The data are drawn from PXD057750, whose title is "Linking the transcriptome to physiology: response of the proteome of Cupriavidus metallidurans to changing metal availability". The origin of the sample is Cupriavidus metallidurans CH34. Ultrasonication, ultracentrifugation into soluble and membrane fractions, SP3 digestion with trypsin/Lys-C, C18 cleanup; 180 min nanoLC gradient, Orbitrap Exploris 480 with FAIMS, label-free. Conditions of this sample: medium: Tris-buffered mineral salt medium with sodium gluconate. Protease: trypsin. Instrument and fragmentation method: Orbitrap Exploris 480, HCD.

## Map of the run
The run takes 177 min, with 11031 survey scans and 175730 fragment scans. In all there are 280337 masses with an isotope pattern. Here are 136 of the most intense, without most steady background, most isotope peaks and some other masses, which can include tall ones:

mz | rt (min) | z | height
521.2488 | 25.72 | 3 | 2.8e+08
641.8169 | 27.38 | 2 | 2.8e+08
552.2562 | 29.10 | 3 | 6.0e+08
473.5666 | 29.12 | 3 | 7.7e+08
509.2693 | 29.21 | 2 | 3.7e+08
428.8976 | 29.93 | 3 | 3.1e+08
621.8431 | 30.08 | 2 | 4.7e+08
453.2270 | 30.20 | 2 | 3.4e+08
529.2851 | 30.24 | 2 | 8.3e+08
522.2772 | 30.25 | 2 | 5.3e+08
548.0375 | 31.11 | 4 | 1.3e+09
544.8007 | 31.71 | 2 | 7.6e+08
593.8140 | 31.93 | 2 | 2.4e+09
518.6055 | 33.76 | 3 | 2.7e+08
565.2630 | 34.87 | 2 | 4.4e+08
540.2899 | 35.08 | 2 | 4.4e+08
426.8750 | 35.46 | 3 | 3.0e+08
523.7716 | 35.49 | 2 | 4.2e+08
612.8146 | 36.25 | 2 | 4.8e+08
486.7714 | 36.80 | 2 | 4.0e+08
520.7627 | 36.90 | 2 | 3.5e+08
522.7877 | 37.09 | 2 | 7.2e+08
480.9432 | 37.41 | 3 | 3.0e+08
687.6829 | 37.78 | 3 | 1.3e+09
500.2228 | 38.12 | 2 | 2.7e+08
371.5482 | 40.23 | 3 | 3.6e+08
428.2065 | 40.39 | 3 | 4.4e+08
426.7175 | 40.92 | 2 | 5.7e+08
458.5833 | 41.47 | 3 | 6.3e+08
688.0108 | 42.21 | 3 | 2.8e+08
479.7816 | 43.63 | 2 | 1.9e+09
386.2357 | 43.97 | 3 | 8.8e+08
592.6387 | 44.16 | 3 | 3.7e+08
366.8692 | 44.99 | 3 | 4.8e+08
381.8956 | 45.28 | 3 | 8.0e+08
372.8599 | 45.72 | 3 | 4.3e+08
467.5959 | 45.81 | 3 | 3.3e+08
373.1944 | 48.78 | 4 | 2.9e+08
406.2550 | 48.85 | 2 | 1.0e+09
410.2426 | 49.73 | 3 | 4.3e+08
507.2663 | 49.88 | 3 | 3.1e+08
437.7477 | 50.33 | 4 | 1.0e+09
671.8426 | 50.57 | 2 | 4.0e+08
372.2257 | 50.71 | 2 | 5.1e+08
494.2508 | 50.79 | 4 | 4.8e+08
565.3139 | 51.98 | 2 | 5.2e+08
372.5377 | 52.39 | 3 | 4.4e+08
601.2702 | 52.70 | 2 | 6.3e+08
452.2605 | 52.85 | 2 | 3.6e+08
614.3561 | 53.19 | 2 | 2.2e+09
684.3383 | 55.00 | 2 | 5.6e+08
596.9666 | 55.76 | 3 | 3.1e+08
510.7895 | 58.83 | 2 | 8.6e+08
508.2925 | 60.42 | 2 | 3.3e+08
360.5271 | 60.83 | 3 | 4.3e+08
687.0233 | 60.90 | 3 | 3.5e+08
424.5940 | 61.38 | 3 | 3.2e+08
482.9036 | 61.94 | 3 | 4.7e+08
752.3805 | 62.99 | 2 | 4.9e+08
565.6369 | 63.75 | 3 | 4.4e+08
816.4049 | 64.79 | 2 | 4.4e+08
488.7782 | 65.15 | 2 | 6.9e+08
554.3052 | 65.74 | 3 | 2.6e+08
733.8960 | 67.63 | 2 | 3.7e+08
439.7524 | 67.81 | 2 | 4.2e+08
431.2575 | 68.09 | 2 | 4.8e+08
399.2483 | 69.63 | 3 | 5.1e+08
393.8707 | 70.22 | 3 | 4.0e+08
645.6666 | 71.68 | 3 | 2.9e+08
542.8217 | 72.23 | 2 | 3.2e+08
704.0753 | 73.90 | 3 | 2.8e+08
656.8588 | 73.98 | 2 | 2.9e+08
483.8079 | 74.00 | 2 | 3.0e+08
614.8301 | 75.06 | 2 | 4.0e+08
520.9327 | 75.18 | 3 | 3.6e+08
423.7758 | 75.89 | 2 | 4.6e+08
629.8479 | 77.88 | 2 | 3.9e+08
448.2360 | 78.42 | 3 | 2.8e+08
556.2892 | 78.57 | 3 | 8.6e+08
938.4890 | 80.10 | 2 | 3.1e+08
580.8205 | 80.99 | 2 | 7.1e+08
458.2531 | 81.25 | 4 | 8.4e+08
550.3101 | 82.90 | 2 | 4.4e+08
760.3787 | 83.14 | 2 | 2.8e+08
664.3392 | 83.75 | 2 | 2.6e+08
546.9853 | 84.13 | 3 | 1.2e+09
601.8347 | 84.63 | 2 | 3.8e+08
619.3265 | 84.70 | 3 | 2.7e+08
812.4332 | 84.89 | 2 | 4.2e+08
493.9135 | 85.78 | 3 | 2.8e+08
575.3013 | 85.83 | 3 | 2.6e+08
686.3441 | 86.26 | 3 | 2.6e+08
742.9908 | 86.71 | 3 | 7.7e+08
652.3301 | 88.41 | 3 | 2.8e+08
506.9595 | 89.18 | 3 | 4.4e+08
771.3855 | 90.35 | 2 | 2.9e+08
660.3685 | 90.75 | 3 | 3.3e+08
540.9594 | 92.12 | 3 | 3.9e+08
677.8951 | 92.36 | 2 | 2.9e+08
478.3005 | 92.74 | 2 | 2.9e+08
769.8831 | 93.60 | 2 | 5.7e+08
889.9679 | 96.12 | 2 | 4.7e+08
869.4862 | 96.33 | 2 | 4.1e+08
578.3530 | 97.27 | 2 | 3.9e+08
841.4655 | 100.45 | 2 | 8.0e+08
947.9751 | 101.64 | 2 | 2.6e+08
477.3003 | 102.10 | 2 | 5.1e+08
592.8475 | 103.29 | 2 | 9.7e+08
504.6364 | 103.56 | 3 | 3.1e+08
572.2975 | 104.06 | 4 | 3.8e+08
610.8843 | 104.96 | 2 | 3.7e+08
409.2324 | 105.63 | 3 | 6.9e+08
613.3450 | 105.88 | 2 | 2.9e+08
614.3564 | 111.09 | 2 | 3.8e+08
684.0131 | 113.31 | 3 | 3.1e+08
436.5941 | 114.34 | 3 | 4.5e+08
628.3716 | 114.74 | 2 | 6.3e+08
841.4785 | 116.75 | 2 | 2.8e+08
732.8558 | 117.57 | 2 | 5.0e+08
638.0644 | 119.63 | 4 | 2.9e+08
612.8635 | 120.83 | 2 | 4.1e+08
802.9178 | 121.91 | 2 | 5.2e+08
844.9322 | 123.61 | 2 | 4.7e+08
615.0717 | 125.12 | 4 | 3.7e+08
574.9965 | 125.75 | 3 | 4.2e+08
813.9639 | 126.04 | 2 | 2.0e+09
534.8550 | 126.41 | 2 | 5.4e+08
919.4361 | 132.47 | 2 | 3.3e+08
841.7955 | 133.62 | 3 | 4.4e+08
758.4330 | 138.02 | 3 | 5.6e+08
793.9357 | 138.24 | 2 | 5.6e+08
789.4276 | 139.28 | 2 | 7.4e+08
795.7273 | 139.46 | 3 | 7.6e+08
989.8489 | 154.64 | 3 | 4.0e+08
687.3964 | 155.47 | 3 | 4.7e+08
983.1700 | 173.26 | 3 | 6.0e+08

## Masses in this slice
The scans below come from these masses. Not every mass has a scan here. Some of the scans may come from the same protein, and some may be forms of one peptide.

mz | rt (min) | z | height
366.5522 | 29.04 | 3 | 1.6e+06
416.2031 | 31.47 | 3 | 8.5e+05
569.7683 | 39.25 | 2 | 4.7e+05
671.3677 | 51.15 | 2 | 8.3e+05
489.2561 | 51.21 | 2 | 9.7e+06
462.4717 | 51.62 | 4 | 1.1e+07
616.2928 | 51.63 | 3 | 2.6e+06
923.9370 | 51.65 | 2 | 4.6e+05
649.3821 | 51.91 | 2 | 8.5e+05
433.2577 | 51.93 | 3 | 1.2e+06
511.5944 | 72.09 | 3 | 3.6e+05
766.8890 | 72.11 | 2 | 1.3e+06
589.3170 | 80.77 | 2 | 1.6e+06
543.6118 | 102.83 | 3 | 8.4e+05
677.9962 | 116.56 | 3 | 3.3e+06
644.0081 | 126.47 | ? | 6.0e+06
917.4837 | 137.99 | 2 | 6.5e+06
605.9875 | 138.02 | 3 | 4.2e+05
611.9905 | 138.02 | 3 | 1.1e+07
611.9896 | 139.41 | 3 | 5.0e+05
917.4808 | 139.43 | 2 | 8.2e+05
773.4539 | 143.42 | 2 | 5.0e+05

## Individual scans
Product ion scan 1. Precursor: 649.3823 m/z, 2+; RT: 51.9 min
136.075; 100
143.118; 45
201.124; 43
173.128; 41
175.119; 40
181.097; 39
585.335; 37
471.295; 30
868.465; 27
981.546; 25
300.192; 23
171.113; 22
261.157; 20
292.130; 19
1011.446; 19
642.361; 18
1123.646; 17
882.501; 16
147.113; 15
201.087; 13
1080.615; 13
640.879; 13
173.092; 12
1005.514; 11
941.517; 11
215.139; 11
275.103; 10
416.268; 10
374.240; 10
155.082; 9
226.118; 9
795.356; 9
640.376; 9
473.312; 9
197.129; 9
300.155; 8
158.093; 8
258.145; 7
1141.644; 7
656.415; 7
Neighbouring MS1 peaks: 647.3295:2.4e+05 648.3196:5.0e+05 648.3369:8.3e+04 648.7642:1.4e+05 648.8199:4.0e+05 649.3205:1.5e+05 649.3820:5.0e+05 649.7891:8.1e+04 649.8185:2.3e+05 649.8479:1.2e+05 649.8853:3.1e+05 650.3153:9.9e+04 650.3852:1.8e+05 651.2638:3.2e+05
Fragment assignments: 158.093 = y1-NH3, 173.128 = a2, 175.119 = y1, 201.124 = b2, 300.192 = b3, 416.268 = y3, 640.376 = prec-H2O++, 640.879 = prec-NH3++, 642.361 = y5, 656.415 = b6, 868.465 = y7-NH3, 882.501 = b8, 981.546 = y8-NH3, 1080.615 = y9-NH3, 1123.646 = b10
Proposed sequence: SLVLSRPEIQR [99%]

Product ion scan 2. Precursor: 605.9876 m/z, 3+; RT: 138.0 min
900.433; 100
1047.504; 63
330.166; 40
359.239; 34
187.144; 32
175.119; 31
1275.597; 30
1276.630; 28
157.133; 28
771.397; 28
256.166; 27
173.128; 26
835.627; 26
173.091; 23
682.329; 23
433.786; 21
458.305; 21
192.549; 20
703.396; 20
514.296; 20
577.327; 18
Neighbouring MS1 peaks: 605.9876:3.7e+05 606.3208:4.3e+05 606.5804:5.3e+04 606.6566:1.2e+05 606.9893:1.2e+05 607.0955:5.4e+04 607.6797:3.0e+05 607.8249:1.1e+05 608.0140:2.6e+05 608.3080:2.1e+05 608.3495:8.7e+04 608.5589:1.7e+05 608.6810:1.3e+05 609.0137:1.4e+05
Fragment assignments: 173.091 = internal AT, 175.119 = y1, 256.166 = b3, 330.166 = internal TLD, 359.239 = y3, 458.305 = y4, 771.397 = y7, 900.433 = y8, 1047.504 = y9, 1275.597 = y11
Proposed sequence: AALATLDLFESED(-h2o)VLAR [35%]; AALATLDLFES(-h2o)EDVLAR [35%]; AALATLDLFESE(-h2o)DVLAR [20%]
These differ only in where the modification sits.

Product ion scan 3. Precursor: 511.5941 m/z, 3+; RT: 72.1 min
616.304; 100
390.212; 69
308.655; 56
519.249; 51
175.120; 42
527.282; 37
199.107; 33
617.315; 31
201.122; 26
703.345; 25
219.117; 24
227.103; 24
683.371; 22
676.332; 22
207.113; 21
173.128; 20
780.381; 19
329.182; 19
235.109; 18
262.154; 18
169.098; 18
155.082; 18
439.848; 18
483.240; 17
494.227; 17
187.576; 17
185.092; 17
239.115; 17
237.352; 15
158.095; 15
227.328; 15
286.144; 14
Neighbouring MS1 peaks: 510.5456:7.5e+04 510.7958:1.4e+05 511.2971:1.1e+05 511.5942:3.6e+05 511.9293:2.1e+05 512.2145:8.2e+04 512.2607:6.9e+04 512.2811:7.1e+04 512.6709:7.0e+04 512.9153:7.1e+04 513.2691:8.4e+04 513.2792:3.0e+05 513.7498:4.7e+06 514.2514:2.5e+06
Fragment assignments: 158.095 = y1-NH3, 173.128 = internal SI-CO, 175.120 = y1, 185.092 = internal PS, 199.107 = b2, 201.122 = internal SI, 207.113 = internal FS-CO, 227.103 = internal PE, 235.109 = internal FS, 286.144 = b3, 308.655 = y6++, 329.182 = internal SIQ, 390.212 = y4, 519.249 = y5, 527.282 = b5, 616.304 = y6, 683.371 = b7, 703.345 = y7
Proposed sequence: TPSIQVGFSPEGSAR [99%]

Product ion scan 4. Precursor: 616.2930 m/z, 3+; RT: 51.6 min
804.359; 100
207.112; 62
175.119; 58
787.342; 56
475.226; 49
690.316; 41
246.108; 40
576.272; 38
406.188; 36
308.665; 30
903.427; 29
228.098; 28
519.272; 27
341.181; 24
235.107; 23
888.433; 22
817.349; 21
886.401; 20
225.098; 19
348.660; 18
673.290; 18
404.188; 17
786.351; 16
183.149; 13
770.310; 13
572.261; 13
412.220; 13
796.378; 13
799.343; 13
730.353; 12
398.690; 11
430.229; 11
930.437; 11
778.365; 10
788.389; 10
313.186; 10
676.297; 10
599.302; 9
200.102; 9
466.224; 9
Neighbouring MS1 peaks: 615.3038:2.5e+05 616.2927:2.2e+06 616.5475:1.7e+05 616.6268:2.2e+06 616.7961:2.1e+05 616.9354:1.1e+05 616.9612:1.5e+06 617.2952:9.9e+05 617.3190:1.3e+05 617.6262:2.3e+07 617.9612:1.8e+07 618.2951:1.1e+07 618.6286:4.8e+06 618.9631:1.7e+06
Fragment assignments: 175.119 = y1, 207.112 = a2, 235.107 = b2, 308.665 = y5++, 398.690 = b7++, 406.188 = y3, 519.272 = y4, 599.302 = y5-NH3, 673.290 = y12-NH3++, 730.353 = y6, 778.365 = b7-H2O, 796.378 = b7, 888.433 = y8
Proposed sequence: SFLHSHSYTGNPLAC(cam)R [99%]

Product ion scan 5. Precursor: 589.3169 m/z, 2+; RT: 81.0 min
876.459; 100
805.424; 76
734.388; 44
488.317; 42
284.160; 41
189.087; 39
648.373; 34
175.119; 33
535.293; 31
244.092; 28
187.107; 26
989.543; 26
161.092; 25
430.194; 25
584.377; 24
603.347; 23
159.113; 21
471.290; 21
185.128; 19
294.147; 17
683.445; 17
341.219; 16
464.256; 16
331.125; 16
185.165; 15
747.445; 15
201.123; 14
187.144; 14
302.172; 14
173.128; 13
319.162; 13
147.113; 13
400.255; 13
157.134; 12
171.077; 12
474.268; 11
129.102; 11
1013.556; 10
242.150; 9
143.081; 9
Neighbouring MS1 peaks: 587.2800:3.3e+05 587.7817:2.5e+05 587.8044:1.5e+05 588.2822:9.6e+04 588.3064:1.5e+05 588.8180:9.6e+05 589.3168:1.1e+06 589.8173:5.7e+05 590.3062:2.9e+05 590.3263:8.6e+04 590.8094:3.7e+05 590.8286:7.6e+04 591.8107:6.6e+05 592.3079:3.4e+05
Fragment assignments: 143.081 = internal AA, 157.134 = internal LA-CO, 161.092 = a2, 171.077 = b2-H2O, 173.128 = internal SL-CO, 175.119 = y1, 185.128 = internal LA, 189.087 = b2, 201.123 = internal SL, 284.160 = b3-H2O, 302.172 = b3, 471.290 = y4-NH3, 488.317 = y4, 603.347 = y5, 734.388 = y6, 805.424 = y7, 876.459 = y8, 989.543 = y9
Proposed sequence: TSLAAMDLVTR [99%]

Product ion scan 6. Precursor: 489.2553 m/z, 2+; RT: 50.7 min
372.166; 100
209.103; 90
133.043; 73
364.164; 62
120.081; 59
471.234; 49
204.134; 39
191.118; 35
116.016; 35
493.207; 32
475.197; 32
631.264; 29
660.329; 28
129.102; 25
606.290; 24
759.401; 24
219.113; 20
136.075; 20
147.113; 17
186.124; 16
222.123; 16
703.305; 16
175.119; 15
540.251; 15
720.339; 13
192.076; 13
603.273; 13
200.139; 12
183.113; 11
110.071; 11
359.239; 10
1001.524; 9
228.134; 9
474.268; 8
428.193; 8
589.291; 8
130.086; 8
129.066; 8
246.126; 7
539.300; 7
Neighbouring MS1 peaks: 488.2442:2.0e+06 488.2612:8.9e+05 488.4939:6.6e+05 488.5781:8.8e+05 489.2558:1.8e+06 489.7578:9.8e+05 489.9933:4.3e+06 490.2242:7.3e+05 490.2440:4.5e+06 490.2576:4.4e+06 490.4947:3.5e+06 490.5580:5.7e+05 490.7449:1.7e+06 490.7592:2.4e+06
Fragment assignments: 120.081 = Imm-F, 175.119 = y1, 191.118 = a2, 219.113 = b2, 359.239 = y3, 474.268 = y4, 589.291 = y5, 660.329 = y6, 759.401 = y7
Proposed sequence: AFVADDIAR [99%]
Probably co-isolated: AHYVC(cam)LNIEC(cam)GK (3+, m/z 488.56): 147.113 = y1, 204.134 = y2, 209.103 = b2, 364.164 = y3, 372.166 = b3, 471.234 = b4, 493.207 = y4, 606.290 = y5, 631.264 = b5, 720.339 = y6

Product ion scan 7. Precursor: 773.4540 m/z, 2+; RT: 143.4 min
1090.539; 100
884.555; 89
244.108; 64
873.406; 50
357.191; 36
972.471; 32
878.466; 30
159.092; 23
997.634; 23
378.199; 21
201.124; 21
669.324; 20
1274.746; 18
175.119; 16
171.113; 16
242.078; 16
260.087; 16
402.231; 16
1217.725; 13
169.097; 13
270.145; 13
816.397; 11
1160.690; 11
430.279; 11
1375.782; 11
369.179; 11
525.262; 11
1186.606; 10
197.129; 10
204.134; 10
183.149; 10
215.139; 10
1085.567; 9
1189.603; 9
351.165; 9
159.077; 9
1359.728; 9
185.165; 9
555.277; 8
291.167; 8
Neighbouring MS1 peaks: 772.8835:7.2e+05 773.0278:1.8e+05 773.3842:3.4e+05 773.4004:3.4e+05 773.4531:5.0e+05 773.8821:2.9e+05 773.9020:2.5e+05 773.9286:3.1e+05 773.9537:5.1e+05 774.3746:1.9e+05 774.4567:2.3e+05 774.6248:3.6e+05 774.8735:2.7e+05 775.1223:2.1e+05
Fragment assignments: 171.113 = b2, 175.119 = y1, 884.555 = y8, 997.634 = y9, 1160.690 = y10, 1217.725 = y11, 1274.746 = y12, 1375.782 = y13
Proposed sequence: GITGGYLPLSLVLSR [99%]

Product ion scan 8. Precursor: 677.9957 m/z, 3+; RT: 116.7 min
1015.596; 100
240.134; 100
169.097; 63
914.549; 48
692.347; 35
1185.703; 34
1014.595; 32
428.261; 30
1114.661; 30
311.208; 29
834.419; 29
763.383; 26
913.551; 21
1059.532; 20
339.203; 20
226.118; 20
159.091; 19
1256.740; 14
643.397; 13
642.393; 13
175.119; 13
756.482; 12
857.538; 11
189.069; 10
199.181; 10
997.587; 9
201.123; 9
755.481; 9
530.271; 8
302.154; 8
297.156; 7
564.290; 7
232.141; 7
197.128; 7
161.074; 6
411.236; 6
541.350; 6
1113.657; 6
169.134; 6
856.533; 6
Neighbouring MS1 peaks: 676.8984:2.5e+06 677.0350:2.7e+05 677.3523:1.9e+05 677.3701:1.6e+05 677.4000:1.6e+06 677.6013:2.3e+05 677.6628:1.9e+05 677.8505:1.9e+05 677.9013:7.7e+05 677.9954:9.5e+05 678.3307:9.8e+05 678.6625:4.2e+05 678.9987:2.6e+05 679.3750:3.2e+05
Fragment assignments: 159.091 = Imm-W, 161.074 = a2, 175.119 = y1, 189.069 = b2, 232.141 = y2, 297.156 = internal PQA, 302.154 = b3, 530.271 = y11++, 564.290 = y5, 692.347 = y7, 763.383 = y8, 834.419 = y9, 1059.532 = y11
Proposed sequence: GMIWAADIDPQAAGANFAGR [90%]

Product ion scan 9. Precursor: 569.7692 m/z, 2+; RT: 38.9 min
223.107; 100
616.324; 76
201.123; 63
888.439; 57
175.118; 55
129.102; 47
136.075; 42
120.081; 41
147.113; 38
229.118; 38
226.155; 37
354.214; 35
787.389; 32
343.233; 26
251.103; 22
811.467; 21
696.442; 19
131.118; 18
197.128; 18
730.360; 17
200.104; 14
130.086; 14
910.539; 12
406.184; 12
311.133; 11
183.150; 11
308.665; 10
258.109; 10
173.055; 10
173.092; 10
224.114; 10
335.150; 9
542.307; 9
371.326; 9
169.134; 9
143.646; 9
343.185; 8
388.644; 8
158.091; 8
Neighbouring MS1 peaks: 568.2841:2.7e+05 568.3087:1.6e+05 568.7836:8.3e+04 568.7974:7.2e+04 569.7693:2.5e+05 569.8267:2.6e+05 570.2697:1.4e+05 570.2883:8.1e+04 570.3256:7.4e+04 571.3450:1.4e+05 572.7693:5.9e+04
Compared with scan 4, the neutral mass is about 708.33 Da lighter. Recurring here: that scan's y1, y3, y5++, y6 and y8.
Fragment assignments: 136.075 = Imm-Y, 158.091 = y1-NH3, 175.118 = y1, 223.107 = a2, 251.103 = b2, 308.665 = y5++, 335.150 = y2, 406.184 = y3, 616.324 = y5, 730.360 = y6, 787.389 = y7, 888.439 = y8
Proposed sequence: SYTGNPLAC(cam)R [99%]

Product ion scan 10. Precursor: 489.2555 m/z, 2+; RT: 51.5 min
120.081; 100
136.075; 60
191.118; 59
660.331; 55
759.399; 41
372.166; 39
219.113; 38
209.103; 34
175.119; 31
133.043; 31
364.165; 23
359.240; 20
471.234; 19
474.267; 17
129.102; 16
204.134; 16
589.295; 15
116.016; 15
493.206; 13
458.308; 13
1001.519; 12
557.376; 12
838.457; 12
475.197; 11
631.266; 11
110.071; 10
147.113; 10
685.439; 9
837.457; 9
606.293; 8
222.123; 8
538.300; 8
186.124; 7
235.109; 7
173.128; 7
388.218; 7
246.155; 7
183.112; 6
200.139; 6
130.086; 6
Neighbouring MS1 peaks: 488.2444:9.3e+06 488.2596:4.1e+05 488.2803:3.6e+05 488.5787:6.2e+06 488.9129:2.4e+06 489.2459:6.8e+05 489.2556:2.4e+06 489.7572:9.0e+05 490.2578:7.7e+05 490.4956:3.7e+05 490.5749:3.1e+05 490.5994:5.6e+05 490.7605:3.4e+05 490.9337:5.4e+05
The same precursor as scan 6. The peaks in common include scan 6's b2, y1, y3, y4, y5, y6 and y7.
Fragment assignments: 120.081 = Imm-F, 175.119 = y1, 191.118 = a2, 219.113 = b2, 246.155 = y2, 359.240 = y3, 474.267 = y4, 589.295 = y5, 660.331 = y6, 759.399 = y7
Proposed sequence: AFVADDIAR [99%]
Probably co-isolated: AHYVC(cam)LNIEC(cam)GK (3+, m/z 488.56): 147.113 = y1, 204.134 = y2, 209.103 = b2, 364.165 = y3, 372.166 = b3, 471.234 = b4, 493.206 = y4, 606.293 = y5, 631.266 = b5

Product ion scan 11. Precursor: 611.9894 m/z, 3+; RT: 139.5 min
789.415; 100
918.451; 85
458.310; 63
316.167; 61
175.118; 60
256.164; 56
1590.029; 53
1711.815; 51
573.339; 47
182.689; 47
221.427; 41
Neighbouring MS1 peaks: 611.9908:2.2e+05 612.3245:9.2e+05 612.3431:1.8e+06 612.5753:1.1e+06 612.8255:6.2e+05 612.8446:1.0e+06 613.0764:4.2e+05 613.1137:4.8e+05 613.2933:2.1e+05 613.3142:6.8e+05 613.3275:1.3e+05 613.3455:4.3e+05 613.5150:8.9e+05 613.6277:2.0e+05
Fragment assignments: 175.118 = y1, 256.164 = b3, 458.310 = y4, 573.339 = y5, 789.415 = y7, 918.451 = y8
Proposed sequence: AALATLDLFESEDVLAR [90%]

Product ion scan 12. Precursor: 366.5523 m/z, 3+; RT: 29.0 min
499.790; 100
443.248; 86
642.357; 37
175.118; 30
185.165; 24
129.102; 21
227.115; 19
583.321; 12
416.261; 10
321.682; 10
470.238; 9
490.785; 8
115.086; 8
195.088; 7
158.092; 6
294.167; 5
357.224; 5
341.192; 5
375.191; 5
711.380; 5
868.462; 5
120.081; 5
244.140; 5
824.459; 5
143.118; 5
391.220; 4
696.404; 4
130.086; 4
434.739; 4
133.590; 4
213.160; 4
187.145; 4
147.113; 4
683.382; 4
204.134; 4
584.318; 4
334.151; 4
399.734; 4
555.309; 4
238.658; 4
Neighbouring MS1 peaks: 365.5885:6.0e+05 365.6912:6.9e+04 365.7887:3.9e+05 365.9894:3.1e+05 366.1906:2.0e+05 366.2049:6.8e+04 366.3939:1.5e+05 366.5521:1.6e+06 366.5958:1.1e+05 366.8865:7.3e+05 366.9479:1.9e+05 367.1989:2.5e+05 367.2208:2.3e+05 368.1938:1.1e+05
Relative to scan 1, this peptide measures about 200.11 Da lighter. The peaks in common include that scan's y1, y3 and y5.
Fragment assignments: 158.092 = y1-NH3, 175.118 = y1, 185.165 = a2, 213.160 = b2, 244.140 = internal SR, 321.682 = y5++, 341.192 = internal SRP, 357.224 = internal LSR, 391.220 = y6-NH3++, 399.734 = y6++, 416.261 = y3, 434.739 = y7-NH3++, 443.248 = y7++, 470.238 = internal SRPE, 490.785 = y8-H2O++, 499.790 = y8++, 642.357 = y5, 868.462 = y7-NH3
Proposed sequence: VLSRPEIQR [99%]

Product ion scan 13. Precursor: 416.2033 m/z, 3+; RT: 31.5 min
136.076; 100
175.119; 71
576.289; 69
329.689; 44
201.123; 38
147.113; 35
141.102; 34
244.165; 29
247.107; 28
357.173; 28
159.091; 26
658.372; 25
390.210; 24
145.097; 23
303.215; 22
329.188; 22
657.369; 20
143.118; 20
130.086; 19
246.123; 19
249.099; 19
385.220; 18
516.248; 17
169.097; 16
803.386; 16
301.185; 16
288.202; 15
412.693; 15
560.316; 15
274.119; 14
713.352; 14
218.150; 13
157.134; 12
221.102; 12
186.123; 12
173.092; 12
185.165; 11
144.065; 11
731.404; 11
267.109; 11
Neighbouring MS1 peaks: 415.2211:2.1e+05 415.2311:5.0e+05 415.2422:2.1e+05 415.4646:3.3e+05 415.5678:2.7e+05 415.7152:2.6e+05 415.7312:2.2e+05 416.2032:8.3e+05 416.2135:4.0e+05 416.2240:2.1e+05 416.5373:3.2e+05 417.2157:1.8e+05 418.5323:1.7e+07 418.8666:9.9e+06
Fragment assignments: 136.076 = Imm-Y, 159.091 = Imm-W, 175.119 = y1, 274.119 = b2-H2O, 357.173 = y5++, 390.210 = y3, 412.693 = y6-H2O++, 516.248 = b4-H2O, 576.289 = y4, 713.352 = y5
Proposed sequence: QYIEHWQSR [98%]

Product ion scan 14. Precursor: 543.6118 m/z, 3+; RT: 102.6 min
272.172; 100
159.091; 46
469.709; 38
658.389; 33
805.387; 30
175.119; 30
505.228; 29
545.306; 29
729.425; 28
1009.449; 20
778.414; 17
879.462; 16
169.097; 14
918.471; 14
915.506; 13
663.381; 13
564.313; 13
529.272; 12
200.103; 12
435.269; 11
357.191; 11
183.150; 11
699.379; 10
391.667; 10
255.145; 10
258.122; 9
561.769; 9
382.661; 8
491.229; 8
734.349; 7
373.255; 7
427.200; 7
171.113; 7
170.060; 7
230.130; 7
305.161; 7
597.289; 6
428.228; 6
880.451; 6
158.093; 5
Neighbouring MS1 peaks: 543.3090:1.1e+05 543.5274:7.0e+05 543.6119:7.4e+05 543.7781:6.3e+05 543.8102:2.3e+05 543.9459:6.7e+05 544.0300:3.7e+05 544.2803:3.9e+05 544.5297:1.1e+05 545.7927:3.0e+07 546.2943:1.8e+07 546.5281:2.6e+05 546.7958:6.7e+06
Fragment assignments: 158.093 = y1-NH3, 159.091 = Imm-W, 175.119 = y1, 200.103 = b2, 255.145 = y2-NH3, 272.172 = y2, 357.191 = internal WLG, 428.228 = internal QWL, 529.272 = y5, 699.379 = y7
Proposed sequence: AQWLGTAMAGIAADPR [90%]
Probably co-isolated: HGYHGETVGALAVTDVEIFR (4+, m/z 543.53): 435.269 = y3, 564.313 = y4, 663.381 = y5, 778.414 = y6, 879.462 = y7, 1009.449 = b10

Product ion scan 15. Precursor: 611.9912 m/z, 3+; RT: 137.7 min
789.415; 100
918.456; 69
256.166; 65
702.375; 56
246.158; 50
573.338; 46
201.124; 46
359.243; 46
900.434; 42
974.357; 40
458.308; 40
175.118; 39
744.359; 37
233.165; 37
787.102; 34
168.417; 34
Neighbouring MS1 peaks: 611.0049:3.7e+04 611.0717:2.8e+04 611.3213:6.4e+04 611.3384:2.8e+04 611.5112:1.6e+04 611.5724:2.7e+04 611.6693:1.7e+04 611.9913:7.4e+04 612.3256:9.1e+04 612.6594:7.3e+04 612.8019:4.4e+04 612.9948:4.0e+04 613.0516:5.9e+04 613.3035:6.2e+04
Same precursor as scan 11, but 2 min earlier. Shared peaks include that scan's b3, y1, y4, y5, y7 and y8.
Fragment assignments: 175.118 = y1, 246.158 = y2, 256.166 = b3, 359.243 = y3, 458.308 = y4, 573.338 = y5, 702.375 = y6, 789.415 = y7, 900.434 = y8-H2O, 918.456 = y8
Proposed sequence: AALATLDLFESEDVLAR [99%]

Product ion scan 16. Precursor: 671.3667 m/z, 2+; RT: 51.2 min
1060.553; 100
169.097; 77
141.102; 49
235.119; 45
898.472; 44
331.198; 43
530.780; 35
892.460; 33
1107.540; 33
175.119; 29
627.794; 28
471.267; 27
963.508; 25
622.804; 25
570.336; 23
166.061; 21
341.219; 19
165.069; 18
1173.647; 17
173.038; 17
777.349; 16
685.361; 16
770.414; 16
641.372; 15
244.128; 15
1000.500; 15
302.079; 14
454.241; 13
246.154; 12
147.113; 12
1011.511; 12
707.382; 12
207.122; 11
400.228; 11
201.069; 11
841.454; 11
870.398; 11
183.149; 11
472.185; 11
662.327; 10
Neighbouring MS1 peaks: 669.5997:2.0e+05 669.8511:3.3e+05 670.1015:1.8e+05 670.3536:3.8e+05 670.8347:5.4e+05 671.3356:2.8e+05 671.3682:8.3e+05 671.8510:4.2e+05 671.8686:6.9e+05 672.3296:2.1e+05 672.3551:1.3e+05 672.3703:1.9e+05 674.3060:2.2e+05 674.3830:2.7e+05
Fragment assignments: 141.102 = a2, 169.097 = b2, 175.119 = y1, 530.780 = y9++, 707.382 = y5, 892.460 = y7, 963.508 = y8, 1060.553 = y9, 1173.647 = y10
Proposed sequence: APLPAGQYQQIR [99%]
Probably co-isolated: MAELGAEAVPAQR (2+, m/z 671.84): 471.267 = y4, 570.336 = y5, 641.372 = y6, 770.414 = y7, 841.454 = y8, 898.472 = y9

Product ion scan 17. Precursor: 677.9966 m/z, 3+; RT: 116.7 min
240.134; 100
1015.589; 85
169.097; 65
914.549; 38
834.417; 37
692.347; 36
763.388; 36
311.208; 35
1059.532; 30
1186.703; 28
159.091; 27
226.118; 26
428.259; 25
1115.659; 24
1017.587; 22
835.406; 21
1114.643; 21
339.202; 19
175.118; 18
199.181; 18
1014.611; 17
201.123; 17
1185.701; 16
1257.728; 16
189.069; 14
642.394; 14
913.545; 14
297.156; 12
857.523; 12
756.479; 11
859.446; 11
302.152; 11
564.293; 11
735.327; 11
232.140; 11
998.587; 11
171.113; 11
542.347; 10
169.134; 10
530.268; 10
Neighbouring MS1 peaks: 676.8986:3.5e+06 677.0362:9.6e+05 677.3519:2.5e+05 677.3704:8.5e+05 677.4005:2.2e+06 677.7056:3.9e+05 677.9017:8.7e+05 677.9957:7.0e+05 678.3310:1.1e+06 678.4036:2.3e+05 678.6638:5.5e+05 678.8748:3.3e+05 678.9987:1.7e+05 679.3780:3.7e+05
The same precursor as scan 8 and at about the same time. Recurring here: scan 8's y1, y2, y5, y7, y8, y9, y11 and y11++.
Fragment assignments: 159.091 = Imm-W, 175.118 = y1, 189.069 = b2, 232.140 = y2, 297.156 = internal PQA, 302.152 = b3, 530.268 = y11++, 564.293 = y5, 692.347 = y7, 763.388 = y8, 834.417 = y9, 1059.532 = y11
Proposed sequence: GMIWAADIDPQAAGANFAGR [90%]

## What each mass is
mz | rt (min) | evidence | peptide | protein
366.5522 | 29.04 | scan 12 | VLSRPEIQR | bioA
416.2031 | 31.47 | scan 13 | QYIEHWQSR | phospholipase D (Q1LM57)
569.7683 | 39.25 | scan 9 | SYTGNPLAC(cam)R | bioA
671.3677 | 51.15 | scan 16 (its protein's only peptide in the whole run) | APLPAGQYQQIR | Bacterial lipoprotein (Q1LBC7) (rests on one peptide)
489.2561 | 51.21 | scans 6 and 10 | AFVADDIAR | bioA
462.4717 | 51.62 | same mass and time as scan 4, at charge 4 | SFLHSHSYTGNPLAC(cam)R | bioA
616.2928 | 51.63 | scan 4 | SFLHSHSYTGNPLAC(cam)R | bioA
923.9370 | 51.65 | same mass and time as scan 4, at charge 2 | SFLHSHSYTGNPLAC(cam)R | bioA
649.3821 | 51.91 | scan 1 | SLVLSRPEIQR | bioA
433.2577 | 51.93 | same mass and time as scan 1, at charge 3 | SLVLSRPEIQR | bioA
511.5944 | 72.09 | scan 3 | TPSIQVGFSPEGSAR | phospholipase D (Q1LM57)
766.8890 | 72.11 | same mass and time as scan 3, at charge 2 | TPSIQVGFSPEGSAR | phospholipase D (Q1LM57)
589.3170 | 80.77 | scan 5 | TSLAAMDLVTR | phospholipase D (Q1LM57)
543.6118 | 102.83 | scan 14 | AQWLGTAMAGIAADPR | bioA
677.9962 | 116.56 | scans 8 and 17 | GMIWAADIDPQAAGANFAGR | bioA
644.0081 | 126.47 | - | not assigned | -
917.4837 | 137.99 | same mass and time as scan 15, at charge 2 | AALATLDLFESEDVLAR | bioA
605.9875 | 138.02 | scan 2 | AALATLDLFESED(-h2o)VLAR (site uncertain) | bioA
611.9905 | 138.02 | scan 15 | AALATLDLFESEDVLAR | bioA
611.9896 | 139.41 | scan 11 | AALATLDLFESEDVLAR | bioA
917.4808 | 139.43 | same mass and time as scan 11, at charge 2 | AALATLDLFESEDVLAR | bioA
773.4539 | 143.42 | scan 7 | GITGGYLPLSLVLSR | bioA

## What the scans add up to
- Scans 1, 2, 4, 6, 7, 8, 9, 10, 11, 12, 14, 15 and 17: 9 peptides of Adenosylmethionine-8-amino-7-oxononanoate aminotransferase (bioA, Q1LS76). These scans cover residues 323-384, 389-404 and 412-431 of its 488 residues.
- Scans 3, 5 and 13: 3 peptides of phospholipase D (Rmet_1890, Q1LM57). These scans cover residues 41-55, 108-118 and 175-183 of its 193 residues.